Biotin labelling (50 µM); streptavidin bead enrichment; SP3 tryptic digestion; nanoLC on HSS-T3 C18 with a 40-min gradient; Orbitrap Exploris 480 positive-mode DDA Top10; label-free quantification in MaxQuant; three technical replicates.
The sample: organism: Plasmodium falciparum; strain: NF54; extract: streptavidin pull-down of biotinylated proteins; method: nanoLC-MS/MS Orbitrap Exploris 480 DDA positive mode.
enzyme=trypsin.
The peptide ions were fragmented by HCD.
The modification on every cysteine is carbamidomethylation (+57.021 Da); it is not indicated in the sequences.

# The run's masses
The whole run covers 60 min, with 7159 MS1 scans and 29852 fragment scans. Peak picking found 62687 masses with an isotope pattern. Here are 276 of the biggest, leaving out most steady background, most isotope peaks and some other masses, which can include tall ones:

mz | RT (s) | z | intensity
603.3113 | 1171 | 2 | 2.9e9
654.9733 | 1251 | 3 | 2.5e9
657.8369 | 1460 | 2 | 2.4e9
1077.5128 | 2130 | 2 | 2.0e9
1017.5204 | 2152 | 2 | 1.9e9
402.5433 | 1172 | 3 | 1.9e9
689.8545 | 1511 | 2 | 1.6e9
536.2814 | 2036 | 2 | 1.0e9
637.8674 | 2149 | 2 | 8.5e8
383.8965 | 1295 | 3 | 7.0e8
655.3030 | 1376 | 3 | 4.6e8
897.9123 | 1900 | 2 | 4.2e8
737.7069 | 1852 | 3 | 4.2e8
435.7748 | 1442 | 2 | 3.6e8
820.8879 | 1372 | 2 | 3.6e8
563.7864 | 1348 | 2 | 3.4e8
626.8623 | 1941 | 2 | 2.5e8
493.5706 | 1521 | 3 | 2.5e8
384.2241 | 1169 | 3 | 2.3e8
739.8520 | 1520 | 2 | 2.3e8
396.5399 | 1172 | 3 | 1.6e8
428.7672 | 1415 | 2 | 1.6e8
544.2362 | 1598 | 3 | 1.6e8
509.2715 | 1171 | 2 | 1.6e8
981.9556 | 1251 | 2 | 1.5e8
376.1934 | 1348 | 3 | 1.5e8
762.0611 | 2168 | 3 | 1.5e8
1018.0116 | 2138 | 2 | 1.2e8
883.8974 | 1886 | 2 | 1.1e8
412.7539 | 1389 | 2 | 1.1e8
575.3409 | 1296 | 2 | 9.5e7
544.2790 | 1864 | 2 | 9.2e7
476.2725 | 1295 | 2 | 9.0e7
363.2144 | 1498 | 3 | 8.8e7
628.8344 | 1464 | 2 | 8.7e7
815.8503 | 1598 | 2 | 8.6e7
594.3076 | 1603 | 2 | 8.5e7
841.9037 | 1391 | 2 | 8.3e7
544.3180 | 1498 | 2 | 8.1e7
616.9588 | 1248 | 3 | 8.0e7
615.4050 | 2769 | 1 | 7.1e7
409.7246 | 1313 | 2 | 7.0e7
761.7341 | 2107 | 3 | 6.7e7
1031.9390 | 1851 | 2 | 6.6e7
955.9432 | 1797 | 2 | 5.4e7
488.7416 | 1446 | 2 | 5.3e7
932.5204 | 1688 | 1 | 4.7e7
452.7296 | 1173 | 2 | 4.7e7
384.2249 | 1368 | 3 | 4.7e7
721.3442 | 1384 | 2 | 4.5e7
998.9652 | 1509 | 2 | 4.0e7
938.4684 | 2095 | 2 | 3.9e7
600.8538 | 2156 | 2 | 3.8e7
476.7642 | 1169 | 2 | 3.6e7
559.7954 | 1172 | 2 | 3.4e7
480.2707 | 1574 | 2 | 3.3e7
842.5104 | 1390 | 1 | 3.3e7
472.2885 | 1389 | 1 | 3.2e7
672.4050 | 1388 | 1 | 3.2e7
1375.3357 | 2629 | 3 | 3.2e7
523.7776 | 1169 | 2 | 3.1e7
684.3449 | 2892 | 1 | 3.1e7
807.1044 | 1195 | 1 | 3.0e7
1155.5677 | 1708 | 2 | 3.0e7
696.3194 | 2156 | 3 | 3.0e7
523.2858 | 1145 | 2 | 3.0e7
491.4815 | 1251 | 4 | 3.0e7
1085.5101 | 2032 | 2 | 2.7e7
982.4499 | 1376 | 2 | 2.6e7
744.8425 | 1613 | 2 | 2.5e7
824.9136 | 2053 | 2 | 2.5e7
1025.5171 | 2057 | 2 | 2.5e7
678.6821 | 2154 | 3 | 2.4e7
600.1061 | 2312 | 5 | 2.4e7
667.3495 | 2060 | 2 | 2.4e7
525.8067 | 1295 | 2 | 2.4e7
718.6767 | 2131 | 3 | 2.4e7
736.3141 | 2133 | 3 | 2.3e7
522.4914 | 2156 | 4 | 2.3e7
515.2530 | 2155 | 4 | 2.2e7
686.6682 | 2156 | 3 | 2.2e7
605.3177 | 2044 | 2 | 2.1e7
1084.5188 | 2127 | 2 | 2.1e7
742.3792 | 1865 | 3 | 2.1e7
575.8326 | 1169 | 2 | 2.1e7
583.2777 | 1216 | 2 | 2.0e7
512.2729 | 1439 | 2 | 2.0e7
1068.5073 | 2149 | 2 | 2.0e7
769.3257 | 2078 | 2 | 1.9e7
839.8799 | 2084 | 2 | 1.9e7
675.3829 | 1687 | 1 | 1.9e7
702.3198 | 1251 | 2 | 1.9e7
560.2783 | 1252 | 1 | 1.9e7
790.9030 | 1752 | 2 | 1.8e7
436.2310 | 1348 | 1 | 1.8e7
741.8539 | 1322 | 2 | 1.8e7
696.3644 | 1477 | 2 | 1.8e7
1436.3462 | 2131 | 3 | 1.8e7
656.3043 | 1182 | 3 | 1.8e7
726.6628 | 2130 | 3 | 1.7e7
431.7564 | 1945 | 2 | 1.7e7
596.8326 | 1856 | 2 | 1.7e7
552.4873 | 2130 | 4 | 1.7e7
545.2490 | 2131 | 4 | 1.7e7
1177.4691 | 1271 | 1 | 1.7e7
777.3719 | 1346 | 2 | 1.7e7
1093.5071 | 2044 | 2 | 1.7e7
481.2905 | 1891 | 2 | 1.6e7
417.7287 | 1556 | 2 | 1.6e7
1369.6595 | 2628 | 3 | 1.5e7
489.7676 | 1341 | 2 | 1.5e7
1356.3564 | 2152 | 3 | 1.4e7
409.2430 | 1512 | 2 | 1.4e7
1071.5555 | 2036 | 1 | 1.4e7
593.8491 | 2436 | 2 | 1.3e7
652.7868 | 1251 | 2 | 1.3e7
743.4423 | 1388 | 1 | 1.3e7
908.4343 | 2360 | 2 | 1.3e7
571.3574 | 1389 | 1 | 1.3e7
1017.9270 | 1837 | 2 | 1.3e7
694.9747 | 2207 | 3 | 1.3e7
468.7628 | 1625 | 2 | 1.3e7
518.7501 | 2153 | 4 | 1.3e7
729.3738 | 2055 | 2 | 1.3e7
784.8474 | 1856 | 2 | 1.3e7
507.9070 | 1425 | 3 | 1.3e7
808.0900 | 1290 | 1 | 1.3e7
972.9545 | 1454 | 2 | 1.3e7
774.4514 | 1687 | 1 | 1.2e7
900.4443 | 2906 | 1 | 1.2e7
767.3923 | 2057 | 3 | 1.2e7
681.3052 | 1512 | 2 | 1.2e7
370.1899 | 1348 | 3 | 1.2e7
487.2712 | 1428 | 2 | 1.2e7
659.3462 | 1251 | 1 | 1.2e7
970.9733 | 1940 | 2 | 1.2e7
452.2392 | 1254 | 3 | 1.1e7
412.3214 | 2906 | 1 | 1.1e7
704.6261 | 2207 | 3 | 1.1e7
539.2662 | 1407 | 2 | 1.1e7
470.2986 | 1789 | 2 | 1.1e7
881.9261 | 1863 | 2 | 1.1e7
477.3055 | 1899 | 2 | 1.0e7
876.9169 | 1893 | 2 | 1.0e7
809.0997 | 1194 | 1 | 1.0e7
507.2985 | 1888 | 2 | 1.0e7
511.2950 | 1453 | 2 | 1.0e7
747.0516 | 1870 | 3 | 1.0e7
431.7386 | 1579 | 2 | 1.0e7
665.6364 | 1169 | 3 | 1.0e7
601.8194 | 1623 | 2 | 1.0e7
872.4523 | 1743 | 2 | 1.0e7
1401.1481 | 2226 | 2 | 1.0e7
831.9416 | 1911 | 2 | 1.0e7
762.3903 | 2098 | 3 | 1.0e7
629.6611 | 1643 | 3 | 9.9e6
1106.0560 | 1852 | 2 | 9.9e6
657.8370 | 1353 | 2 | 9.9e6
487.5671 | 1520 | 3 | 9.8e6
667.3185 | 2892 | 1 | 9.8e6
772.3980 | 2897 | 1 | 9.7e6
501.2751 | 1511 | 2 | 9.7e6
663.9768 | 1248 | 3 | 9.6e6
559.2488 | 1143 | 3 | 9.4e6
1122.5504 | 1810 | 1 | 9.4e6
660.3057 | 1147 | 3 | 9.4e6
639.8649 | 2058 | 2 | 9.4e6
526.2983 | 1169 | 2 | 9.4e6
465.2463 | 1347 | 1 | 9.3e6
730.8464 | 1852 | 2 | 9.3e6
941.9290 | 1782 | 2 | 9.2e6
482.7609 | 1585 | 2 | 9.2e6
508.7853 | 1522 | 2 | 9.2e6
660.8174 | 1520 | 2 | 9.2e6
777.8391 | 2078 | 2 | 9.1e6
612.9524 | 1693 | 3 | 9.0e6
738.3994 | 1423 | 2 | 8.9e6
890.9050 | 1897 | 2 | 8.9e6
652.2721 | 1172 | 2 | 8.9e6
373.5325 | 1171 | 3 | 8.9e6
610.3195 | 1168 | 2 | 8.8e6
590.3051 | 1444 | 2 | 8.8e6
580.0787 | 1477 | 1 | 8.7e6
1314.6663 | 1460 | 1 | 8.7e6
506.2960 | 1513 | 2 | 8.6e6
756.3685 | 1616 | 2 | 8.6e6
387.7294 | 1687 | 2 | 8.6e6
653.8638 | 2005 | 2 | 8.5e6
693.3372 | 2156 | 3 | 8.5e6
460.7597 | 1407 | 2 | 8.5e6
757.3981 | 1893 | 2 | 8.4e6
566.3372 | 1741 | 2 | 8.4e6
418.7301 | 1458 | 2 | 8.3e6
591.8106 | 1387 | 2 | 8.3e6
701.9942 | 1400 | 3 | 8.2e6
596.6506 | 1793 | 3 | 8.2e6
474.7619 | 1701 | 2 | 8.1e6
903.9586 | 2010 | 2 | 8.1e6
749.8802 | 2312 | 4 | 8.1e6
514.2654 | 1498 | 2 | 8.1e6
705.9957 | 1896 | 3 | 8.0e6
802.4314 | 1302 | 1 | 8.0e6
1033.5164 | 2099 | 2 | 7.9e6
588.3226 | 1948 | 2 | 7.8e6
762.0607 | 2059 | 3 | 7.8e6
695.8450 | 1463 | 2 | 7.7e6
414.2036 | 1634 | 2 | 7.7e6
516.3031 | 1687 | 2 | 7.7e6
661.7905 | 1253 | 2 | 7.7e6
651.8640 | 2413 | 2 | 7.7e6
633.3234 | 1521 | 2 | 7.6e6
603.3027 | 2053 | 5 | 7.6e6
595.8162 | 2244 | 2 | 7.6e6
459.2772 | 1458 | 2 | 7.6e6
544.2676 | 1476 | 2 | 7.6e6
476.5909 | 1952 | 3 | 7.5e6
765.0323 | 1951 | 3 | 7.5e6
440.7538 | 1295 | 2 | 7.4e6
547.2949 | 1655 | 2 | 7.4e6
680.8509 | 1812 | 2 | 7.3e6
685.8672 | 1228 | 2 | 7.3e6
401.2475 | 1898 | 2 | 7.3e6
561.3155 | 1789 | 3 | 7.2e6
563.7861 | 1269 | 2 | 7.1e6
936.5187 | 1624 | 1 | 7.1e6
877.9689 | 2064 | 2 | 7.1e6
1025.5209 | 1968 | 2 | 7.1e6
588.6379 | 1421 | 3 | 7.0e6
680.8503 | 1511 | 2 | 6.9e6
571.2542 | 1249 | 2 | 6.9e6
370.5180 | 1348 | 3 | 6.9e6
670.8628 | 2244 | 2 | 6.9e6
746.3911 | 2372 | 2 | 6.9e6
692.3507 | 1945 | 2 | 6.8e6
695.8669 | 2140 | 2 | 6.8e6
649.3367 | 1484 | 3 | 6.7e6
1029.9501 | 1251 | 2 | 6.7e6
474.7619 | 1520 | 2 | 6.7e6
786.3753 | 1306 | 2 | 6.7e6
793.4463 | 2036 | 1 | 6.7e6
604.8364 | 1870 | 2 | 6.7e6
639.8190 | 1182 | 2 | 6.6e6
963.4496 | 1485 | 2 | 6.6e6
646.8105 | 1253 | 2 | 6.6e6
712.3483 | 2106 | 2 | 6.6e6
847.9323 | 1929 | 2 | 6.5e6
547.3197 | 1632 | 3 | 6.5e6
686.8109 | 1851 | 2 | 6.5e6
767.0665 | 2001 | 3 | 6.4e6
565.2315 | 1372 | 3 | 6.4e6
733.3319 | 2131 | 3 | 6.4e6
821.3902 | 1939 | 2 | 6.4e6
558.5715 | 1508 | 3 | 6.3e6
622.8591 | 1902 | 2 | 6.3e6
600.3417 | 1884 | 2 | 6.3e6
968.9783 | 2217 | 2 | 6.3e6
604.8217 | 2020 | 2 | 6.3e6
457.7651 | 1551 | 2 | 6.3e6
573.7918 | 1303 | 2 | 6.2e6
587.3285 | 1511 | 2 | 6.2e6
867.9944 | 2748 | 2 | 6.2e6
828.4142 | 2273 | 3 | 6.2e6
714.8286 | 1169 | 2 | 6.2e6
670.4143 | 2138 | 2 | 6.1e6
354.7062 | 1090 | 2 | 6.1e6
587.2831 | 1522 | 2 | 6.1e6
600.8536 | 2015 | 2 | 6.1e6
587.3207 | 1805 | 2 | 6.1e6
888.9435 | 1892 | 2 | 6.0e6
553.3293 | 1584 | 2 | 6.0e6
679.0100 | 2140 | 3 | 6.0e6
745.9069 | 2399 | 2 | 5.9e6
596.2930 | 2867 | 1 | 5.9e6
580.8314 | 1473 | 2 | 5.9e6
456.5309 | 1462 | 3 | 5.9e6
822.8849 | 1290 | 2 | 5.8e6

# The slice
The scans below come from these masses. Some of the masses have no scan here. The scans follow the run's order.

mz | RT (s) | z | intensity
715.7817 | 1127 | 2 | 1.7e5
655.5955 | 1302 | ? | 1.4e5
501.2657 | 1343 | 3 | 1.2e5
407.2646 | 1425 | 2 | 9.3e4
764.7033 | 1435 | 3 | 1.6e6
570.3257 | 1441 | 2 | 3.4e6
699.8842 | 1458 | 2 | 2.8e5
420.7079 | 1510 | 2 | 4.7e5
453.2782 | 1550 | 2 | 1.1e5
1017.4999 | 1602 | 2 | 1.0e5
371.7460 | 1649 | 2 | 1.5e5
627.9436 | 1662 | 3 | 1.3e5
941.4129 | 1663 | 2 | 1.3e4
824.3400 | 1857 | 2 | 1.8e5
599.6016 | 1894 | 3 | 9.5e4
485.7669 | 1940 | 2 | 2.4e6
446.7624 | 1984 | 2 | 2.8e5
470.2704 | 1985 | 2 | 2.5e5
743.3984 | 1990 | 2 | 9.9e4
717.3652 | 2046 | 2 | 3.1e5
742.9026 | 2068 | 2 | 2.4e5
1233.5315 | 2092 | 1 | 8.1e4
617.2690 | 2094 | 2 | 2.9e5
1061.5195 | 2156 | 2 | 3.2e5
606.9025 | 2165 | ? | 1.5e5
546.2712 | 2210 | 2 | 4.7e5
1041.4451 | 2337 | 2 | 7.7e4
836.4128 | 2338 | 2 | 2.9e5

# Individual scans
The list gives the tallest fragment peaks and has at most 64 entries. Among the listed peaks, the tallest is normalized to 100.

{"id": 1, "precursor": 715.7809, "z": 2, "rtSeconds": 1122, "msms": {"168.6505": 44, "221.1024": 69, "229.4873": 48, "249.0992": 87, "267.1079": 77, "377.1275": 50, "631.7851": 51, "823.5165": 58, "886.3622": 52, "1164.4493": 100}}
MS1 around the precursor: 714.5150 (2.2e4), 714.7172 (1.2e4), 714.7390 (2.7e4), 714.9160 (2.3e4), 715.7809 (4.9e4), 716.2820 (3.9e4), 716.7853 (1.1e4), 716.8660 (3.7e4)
Ions assigned: {"886.3622": "y(7)", "1164.4493": "y(9) +DY", "267.1079": "b(2) +EH", "249.0992": "b(2)-H2O"}
Assignment: EHDYTCDFTDK
Confidence: 60%
Could also be: none close

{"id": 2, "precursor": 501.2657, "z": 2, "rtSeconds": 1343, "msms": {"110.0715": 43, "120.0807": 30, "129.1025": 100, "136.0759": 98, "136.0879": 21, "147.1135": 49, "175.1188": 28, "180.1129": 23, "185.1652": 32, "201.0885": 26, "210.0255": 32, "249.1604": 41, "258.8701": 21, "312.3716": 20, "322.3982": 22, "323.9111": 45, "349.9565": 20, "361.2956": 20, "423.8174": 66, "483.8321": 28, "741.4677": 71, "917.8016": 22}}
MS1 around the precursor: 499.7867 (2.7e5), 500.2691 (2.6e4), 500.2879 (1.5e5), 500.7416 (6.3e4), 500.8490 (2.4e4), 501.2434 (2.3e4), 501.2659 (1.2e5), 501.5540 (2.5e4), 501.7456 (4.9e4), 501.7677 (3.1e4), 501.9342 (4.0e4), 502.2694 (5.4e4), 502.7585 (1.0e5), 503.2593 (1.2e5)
Ions assigned: nothing assigned
Assignment: unknown

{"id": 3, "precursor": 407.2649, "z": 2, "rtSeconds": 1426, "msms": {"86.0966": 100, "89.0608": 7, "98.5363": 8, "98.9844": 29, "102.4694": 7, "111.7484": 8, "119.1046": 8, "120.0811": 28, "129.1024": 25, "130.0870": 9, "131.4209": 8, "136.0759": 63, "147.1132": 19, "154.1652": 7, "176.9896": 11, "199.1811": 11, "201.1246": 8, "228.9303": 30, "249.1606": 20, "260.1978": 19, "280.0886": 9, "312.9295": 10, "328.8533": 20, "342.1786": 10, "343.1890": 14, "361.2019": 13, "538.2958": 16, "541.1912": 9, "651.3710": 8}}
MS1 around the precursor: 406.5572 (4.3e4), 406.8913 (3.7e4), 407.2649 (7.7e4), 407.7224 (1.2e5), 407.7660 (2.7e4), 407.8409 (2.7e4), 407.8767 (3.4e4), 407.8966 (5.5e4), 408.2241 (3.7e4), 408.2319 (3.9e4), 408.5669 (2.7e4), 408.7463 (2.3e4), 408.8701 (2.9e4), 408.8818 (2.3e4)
Ions assigned: nothing assigned
Assignment: unknown

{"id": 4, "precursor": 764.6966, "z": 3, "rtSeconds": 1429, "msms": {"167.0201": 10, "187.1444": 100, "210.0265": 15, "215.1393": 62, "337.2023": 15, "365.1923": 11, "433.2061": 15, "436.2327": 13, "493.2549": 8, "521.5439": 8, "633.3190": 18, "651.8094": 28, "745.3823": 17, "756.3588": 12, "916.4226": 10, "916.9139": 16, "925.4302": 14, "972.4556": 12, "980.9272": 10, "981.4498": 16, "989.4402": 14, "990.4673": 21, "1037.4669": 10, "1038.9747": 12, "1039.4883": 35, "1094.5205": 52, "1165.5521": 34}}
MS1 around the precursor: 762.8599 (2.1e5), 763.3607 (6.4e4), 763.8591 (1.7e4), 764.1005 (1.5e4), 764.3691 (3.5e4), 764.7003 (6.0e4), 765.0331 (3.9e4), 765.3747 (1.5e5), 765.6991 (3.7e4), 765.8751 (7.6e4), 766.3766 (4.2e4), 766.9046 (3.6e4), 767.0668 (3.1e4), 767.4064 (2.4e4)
Ions assigned: {"433.2061": "y(3) +EER", "633.3190": "y(5) +TV", "990.4673": "y(8) +DEL", "925.4302": "y(15)++", "1039.4883": "y(17)++ +VE", "215.1393": "b(2) +TL", "651.8094": "b(11)++", "365.1923": "y(6)-NH3++", "972.4556": "y(8)-H2O", "916.4226": "y(15)-H2O++", "916.9139": "y(15)-NH3++", "980.9272": "y(16)-H2O++", "187.1444": "a(2)"}
Assignment: TLVEQCVNN(deam)DKDELTVEER
Confidence: 35%
Could also be: TLVEQCVN(deam)NDKDELTVEER, probability 35%; TLVEQ(deam)CVNNDKDELTVEER, probability 5%
Localization is not certain.

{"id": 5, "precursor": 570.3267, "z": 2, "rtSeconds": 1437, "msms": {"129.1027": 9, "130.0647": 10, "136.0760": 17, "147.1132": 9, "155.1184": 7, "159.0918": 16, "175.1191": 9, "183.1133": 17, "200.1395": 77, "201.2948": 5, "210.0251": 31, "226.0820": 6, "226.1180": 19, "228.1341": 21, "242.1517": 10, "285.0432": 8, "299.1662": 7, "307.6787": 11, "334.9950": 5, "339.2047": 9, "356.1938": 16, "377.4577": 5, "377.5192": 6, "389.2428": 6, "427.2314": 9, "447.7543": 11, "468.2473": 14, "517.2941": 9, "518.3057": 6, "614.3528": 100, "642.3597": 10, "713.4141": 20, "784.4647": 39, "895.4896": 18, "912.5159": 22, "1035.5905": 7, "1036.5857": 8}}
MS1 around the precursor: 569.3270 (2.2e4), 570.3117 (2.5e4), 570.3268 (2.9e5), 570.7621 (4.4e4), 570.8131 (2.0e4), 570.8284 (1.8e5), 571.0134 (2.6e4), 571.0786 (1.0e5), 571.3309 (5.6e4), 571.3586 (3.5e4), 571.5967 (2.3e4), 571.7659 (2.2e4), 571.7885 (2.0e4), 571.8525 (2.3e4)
Ions assigned: {"147.1132": "y(1) +K", "389.2428": "y(3) +IE", "517.2941": "y(4) +Q", "614.3528": "y(5) +P", "307.6787": "y(5)++", "713.4141": "y(6) +V", "784.4647": "y(7) +A", "912.5159": "y(8) +Q", "228.1341": "b(2) +NL", "356.1938": "b(3) +Q", "427.2314": "b(4) +A", "129.1027": "y(1)-H2O", "299.1662": "y(5)-NH3++", "895.4896": "y(8)-NH3", "447.7543": "y(8)-H2O++", "200.1395": "a(2)", "226.1180": "PQ internal", "242.1517": "LQ internal", "339.2047": "PQI internal", "468.2473": "PQIE internal"}
Assignment: NLQAVPQIEK
Confidence: 99%
Could also be: none close

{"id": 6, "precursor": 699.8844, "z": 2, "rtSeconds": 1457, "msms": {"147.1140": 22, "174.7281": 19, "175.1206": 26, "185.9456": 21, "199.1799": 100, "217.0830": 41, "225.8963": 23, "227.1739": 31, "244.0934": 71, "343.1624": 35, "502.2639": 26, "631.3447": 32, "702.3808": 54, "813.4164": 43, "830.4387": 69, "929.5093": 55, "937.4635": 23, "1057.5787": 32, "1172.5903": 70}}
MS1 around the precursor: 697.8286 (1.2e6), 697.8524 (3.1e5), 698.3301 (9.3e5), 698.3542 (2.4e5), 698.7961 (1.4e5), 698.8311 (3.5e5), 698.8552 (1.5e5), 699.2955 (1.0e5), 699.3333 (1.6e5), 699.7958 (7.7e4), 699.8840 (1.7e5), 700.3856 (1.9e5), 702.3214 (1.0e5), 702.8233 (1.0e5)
Ions assigned: {"147.1140": "y(1) +K", "631.3447": "y(5)", "702.3808": "y(6) +A", "830.4387": "y(7) +Q", "929.5093": "y(8) +V", "1057.5787": "y(9) +Q", "1172.5903": "y(10) +D", "227.1739": "b(2) +LL", "813.4164": "y(7)-NH3", "199.1799": "a(2)", "244.0934": "DQ internal", "343.1624": "DQV internal"}
Assignment: LLDQVQANQLEK
Confidence: 99%
Could also be: none close

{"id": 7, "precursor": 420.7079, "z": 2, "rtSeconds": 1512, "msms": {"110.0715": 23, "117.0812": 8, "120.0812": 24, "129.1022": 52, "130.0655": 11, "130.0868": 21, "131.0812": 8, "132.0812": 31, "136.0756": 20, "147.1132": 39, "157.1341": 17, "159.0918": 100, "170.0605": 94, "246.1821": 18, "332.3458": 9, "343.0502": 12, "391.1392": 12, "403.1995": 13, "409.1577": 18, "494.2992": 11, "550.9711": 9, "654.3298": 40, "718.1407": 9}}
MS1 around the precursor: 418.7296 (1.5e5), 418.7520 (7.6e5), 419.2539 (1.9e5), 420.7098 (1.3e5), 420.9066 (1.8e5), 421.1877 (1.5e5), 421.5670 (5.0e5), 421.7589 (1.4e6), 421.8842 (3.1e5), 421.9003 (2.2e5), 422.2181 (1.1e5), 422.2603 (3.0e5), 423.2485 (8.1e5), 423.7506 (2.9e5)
Ions assigned: nothing assigned
Assignment: unknown

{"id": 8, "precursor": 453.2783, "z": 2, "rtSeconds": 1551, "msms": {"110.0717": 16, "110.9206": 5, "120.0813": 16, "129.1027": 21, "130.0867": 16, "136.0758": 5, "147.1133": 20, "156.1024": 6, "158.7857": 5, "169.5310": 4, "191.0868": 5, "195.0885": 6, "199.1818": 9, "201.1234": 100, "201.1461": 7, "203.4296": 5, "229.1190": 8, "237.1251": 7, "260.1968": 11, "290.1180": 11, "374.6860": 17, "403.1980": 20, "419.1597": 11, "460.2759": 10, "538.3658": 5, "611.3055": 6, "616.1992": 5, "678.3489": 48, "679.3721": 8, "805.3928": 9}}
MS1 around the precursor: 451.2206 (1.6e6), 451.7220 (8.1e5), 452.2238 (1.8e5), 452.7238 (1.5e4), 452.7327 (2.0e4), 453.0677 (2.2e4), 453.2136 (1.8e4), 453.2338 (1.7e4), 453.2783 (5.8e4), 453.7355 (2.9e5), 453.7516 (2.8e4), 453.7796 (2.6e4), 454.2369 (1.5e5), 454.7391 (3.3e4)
Ions assigned: nothing assigned
Assignment: unassigned

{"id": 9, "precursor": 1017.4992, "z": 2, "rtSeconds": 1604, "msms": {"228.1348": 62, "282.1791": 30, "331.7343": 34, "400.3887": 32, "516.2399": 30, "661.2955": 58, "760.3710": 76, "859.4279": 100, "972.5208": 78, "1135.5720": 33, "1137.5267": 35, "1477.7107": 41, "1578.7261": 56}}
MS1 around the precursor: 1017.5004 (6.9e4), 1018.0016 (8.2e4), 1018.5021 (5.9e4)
Ions assigned: {"661.2955": "y(5)", "760.3710": "y(6) +V", "859.4279": "y(7) +V", "972.5208": "y(8) +I", "1135.5720": "y(9) +Y", "1477.7107": "y(12) +NNN", "1578.7261": "y(13) +T", "228.1348": "b(2) +LN"}
Assignment: LNVETNNNYIVVDENQR
Confidence: 99%
Could also be: none close

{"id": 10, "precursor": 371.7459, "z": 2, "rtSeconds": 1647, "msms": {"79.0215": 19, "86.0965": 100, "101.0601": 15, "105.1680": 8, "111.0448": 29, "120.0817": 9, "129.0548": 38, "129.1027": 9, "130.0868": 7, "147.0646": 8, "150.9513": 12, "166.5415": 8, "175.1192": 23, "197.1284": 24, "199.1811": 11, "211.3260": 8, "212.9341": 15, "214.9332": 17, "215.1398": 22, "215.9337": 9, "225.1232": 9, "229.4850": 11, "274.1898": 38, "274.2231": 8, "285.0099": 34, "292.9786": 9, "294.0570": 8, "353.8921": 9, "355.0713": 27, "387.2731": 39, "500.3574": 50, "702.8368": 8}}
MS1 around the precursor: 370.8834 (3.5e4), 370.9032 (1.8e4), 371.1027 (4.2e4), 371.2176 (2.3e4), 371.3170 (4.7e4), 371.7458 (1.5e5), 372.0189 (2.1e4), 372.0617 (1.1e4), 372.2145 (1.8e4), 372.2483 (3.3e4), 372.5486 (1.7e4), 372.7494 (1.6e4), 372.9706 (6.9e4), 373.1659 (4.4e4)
Ions assigned: nothing assigned
Assignment: none found

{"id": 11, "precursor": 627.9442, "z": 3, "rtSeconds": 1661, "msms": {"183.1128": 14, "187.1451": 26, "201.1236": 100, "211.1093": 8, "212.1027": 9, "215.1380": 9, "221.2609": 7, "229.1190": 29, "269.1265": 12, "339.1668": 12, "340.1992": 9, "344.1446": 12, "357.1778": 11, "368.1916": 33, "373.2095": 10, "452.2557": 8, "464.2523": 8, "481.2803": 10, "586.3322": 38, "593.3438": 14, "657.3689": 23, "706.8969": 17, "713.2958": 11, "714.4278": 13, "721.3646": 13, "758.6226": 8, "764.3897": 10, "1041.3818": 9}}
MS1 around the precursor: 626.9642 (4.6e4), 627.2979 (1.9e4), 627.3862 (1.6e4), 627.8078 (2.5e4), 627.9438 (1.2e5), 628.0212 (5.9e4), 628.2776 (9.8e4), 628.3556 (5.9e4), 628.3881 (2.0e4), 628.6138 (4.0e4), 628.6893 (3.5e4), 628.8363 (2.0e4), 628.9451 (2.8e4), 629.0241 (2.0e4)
Ions assigned: {"373.2095": "y(3) +PEK", "721.3646": "y(6) +PHN", "713.2958": "y(11)++", "229.1190": "b(2) +DL", "344.1446": "b(3) +D", "211.1093": "b(2)-H2O", "201.1236": "a(2)"}
Assignment: DLDICNWDEPHNPEK
Confidence: 90%
Could also be: none close

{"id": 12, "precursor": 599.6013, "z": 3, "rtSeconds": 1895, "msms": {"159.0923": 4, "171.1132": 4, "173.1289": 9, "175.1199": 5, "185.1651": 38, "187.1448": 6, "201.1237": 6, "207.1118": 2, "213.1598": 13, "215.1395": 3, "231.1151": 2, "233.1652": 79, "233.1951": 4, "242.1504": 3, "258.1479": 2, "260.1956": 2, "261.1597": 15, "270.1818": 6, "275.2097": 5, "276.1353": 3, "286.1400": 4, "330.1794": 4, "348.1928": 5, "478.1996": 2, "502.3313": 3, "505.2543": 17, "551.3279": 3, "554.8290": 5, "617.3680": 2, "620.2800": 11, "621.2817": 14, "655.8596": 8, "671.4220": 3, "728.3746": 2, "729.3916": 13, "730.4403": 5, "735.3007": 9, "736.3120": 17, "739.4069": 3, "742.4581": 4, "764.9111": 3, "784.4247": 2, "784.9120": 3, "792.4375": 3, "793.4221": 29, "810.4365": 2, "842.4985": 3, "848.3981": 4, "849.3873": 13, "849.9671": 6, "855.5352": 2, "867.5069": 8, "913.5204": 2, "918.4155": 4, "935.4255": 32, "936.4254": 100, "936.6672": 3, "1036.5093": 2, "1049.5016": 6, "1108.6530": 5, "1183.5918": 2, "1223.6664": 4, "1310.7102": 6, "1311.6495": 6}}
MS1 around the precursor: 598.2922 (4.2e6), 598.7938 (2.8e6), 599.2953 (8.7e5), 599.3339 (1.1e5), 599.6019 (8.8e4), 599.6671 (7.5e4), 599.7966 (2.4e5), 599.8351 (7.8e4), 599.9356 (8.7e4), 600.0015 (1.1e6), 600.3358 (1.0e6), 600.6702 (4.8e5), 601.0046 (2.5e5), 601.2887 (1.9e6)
Ions assigned: nothing assigned
Assignment: no confident match
A peptide near this m/z would explain some peaks: FISLDDGWSR (2+, m/z 598.29): y(1) 175.1199, b(2) 261.1597, b(3) 348.1928, y(4) 505.2543, y(5) 620.2800, y(6) 735.3007, y(8) 935.4255

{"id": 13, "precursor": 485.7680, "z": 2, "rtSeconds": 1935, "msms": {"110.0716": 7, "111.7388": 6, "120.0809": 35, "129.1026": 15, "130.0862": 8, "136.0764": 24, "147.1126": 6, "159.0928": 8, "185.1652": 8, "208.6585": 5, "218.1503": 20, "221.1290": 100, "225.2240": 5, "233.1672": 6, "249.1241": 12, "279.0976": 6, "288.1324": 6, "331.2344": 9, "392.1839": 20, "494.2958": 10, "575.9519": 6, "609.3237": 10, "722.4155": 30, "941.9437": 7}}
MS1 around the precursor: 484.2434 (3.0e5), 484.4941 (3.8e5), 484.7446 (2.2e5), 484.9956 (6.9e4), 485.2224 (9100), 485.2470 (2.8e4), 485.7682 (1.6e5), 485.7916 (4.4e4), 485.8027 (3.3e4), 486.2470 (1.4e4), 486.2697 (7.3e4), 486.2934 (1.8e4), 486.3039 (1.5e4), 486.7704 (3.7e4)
Ions assigned: {"147.1126": "y(1) +K", "218.1503": "y(2) +A", "331.2344": "y(3) +I", "494.2958": "y(4) +Y", "609.3237": "y(5) +D", "722.4155": "y(6) +L", "249.1241": "b(2) +TF", "129.1026": "y(1)-H2O", "130.0862": "y(1)-NH3", "221.1290": "a(2)", "279.0976": "DY internal", "392.1839": "LDY internal", "120.0809": "imm(F)", "136.0764": "imm(Y)"}
Assignment: TFLDYIAK
Confidence: 99%
Could also be: none close

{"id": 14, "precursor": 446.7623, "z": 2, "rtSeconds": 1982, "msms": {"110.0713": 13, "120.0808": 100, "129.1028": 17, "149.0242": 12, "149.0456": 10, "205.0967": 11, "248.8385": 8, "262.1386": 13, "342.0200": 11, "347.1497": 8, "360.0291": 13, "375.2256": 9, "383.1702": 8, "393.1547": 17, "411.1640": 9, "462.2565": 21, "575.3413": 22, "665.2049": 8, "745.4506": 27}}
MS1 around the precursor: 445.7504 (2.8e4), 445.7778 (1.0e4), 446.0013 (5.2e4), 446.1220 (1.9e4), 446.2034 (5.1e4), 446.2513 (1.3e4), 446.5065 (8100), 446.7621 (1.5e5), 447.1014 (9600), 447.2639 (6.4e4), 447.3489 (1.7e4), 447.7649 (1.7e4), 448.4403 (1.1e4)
Ions assigned: {"262.1386": "y(2) +DK", "375.2256": "y(3) +L", "462.2565": "y(4) +S", "575.3413": "y(5) +L", "745.4506": "y(7) +GI", "205.0967": "b(2) +FG", "129.1028": "y(1)-H2O", "120.0808": "imm(F)"}
Assignment: FGILSLDK
Confidence: 99%
Could also be: none close

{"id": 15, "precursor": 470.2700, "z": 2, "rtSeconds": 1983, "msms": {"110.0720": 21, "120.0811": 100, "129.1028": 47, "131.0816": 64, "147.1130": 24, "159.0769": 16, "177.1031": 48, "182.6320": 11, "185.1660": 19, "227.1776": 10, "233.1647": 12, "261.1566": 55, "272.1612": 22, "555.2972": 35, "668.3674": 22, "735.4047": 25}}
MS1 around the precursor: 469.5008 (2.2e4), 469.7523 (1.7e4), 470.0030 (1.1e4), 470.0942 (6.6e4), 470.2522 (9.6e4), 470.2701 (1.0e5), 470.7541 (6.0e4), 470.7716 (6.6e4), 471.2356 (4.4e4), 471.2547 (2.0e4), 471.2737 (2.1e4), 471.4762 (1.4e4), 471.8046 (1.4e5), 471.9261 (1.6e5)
Ions assigned: {"147.1130": "y(1) +K", "261.1566": "y(2) +N", "555.2972": "y(4) +FF", "159.0769": "b(2) +SA", "272.1612": "b(3) +L", "129.1028": "y(1)-H2O", "131.0816": "a(2)", "227.1776": "LI internal", "120.0811": "imm(F)"}
Assignment: SALIFFNK
Confidence: 99%
Could also be: none close

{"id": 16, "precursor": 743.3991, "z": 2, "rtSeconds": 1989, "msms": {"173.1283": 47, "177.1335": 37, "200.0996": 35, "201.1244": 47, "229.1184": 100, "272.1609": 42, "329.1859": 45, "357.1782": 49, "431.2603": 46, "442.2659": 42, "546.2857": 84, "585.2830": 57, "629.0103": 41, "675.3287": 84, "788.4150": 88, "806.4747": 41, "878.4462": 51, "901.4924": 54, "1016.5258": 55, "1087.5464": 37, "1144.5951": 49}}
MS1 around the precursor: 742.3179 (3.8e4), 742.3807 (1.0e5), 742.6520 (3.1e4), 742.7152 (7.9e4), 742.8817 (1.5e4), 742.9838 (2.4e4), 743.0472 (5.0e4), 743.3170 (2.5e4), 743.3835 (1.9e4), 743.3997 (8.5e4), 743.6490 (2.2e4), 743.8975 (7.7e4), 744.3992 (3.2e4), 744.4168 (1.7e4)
Ions assigned: {"431.2603": "y(4)", "546.2857": "y(5) +N(deam)", "675.3287": "y(6) +E", "788.4150": "y(7) +I", "901.4924": "y(8) +I", "1016.5258": "y(9) +D", "1087.5464": "y(10) +A", "1144.5951": "y(11) +G", "229.1184": "b(2) +ID", "585.2830": "b(6)", "201.1244": "a(2)", "357.1782": "DLGA internal"}
Assignment: IDLGADIIEN(deam)GLNK
Confidence: 98%
Could also be: none close

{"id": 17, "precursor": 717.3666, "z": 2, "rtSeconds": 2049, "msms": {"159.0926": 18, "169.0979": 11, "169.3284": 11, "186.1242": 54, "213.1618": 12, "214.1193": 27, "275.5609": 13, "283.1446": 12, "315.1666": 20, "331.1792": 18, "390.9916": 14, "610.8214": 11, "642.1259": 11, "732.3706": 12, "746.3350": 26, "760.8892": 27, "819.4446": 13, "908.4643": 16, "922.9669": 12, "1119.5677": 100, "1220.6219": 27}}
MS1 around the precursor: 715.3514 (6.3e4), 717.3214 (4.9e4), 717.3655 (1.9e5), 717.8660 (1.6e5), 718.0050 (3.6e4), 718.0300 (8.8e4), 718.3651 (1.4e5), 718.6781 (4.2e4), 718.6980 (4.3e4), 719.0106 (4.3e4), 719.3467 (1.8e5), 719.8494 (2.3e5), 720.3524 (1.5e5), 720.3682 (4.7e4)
Ions assigned: {"908.4643": "y(7)", "1119.5677": "y(9) +PN", "1220.6219": "y(10) +T", "214.1193": "b(2) +NV", "315.1666": "b(3) +T", "186.1242": "a(2)"}
Assignment: NVTPNMNDLFIR
Confidence: 90%
Could also be: none close

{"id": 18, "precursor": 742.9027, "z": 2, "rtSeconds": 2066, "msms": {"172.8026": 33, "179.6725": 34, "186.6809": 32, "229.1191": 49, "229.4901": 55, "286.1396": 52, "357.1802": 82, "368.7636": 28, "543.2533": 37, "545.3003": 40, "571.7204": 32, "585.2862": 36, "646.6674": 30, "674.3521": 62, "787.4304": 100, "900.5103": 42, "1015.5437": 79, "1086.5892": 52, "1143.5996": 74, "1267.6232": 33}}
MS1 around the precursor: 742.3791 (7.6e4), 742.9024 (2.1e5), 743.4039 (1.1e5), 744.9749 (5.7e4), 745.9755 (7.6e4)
Relative to scan 16, this peptide measures about 0.99 Da lighter. Recurring here: scan 16's b(2) and b(6). Moved by the same mass: scan 16's y(5) to 545.3003, y(6) to 674.3521, y(7) to 787.4304, y(8) to 900.5103, y(9) to 1015.5437.
Ions assigned: {"545.3003": "y(5)", "674.3521": "y(6) +E", "787.4304": "y(7) +I", "900.5103": "y(8) +I", "1015.5437": "y(9) +D", "1086.5892": "y(10) +A", "1143.5996": "y(11) +G", "229.1191": "b(2) +ID", "585.2862": "b(6)", "286.1396": "DLG internal"}
Assignment: IDLGADIIENGLNK
Confidence: 99%
Could also be: none close

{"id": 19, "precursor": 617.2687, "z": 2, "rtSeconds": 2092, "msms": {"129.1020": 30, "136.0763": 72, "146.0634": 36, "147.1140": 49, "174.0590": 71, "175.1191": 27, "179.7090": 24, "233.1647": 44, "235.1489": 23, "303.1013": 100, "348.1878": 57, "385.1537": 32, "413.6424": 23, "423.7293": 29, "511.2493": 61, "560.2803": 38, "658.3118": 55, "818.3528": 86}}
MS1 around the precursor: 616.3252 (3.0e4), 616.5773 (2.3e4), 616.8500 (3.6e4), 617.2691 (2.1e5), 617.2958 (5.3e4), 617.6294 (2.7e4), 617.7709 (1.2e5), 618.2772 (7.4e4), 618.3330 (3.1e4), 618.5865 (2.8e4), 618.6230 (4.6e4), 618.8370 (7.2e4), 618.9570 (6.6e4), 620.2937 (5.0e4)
Ions assigned: {"147.1140": "y(1) +K", "348.1878": "y(3) +NS", "511.2493": "y(4) +Y", "658.3118": "y(5) +F", "818.3528": "y(6) +C", "174.0590": "b(1) +(ac)-M", "303.1013": "b(2) +E", "129.1020": "y(1)-H2O", "146.0634": "a(1)", "136.0763": "imm(Y)"}
Assignment: (ac)-MELCFYNSK
Confidence: 99%
Could also be: none close

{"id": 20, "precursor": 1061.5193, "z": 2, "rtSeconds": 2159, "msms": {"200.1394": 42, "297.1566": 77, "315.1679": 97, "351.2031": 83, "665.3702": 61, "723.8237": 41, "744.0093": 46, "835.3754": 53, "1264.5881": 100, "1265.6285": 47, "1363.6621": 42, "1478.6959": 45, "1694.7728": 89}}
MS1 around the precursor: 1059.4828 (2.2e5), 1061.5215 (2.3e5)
Ions assigned: {"351.2031": "y(3) +FGK", "665.3702": "y(6) +SNL", "1363.6621": "y(12)", "1478.6959": "y(13) +D", "1694.7728": "y(15) +SE", "315.1679": "b(3) +VTN", "297.1566": "b(3)-H2O"}
Assignment: VTNLSEDVNENELSNLFGK
Confidence: 90%
Could also be: none close

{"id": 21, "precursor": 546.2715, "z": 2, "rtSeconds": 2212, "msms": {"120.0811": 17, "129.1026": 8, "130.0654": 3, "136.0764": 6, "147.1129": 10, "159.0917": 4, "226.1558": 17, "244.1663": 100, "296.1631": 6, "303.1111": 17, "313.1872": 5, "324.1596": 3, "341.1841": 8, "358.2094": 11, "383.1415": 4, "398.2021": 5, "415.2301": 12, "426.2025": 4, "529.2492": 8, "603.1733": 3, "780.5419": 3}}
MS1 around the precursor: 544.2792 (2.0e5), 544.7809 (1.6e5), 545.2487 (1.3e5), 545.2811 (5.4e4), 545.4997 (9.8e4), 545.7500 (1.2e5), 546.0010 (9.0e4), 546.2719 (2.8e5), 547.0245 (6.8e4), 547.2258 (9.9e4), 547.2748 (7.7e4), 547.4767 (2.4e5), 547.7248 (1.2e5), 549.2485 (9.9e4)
Ions assigned: nothing assigned
Assignment: not identified

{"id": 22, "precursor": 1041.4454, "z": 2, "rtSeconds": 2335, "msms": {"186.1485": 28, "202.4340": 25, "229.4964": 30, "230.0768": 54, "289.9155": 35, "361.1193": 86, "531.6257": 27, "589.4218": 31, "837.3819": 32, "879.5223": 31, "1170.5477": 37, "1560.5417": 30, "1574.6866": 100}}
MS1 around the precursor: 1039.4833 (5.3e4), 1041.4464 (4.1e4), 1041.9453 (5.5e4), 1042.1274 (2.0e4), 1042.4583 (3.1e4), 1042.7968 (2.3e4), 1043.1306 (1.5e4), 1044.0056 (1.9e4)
Ions assigned: {"837.3819": "y(7)", "1170.5477": "y(10) +GYL", "1574.6866": "y(13) +PCF", "230.0768": "b(2) +ND", "361.1193": "b(3) +M"}
Assignment: NDMFPCFGYLYPEGTDR
Confidence: 90%
Could also be: none close

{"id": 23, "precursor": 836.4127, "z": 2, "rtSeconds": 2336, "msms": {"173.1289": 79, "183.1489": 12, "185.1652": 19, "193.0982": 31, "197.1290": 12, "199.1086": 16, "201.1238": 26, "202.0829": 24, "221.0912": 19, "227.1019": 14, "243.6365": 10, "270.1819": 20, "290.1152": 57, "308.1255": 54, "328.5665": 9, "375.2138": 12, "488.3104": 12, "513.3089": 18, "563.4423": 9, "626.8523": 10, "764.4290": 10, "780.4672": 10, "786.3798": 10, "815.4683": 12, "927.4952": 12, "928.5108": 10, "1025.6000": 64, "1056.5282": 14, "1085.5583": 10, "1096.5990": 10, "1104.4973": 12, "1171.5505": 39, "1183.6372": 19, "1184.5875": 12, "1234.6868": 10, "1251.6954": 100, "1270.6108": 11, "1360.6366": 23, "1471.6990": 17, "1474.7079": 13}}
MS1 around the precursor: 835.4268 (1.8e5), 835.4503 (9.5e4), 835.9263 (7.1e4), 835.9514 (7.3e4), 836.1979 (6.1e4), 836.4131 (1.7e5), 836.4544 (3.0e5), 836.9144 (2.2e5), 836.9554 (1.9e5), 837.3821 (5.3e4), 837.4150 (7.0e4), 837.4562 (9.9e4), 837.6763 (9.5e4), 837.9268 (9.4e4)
Ions assigned: {"488.3104": "y(4)", "764.4290": "y(6) +FE", "927.4952": "y(7) +Y", "1056.5282": "y(8) +E", "1171.5505": "y(9) +D", "1270.6108": "y(10) +V", "1471.6990": "y(12) +SN", "201.1238": "b(2) +SI", "173.1289": "a(2)"}
Assignment: SISNVDEYFELLDK
Confidence: 99%
Could also be: none close

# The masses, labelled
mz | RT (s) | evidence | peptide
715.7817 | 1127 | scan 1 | EHDYTCDFTDK (uncertain)
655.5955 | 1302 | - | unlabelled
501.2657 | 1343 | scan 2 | unlabelled
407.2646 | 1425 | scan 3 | unlabelled
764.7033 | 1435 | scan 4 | TLVEQCVNN(deam)DKDELTVEER (only a guess)
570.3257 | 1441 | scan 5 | NLQAVPQIEK
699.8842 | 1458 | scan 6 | LLDQVQANQLEK
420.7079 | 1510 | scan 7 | unlabelled
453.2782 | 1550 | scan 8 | unlabelled
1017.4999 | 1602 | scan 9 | LNVETNNNYIVVDENQR
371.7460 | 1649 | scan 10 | unlabelled
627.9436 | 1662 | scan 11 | DLDICNWDEPHNPEK
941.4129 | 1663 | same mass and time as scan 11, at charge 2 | DLDICNWDEPHNPEK
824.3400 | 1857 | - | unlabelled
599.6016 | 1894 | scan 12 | unlabelled
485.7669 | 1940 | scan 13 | TFLDYIAK
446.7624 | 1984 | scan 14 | FGILSLDK
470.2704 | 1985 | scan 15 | SALIFFNK
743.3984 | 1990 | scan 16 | IDLGADIIEN(deam)GLNK
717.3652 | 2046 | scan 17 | NVTPNMNDLFIR
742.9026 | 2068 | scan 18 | IDLGADIIENGLNK
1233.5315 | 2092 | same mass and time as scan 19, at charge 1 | (ac)-MELCFYNSK
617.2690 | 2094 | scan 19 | (ac)-MELCFYNSK
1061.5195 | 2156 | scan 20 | VTNLSEDVNENELSNLFGK
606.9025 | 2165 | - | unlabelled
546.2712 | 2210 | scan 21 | unlabelled
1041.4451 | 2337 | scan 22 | NDMFPCFGYLYPEGTDR
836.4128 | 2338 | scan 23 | SISNVDEYFELLDK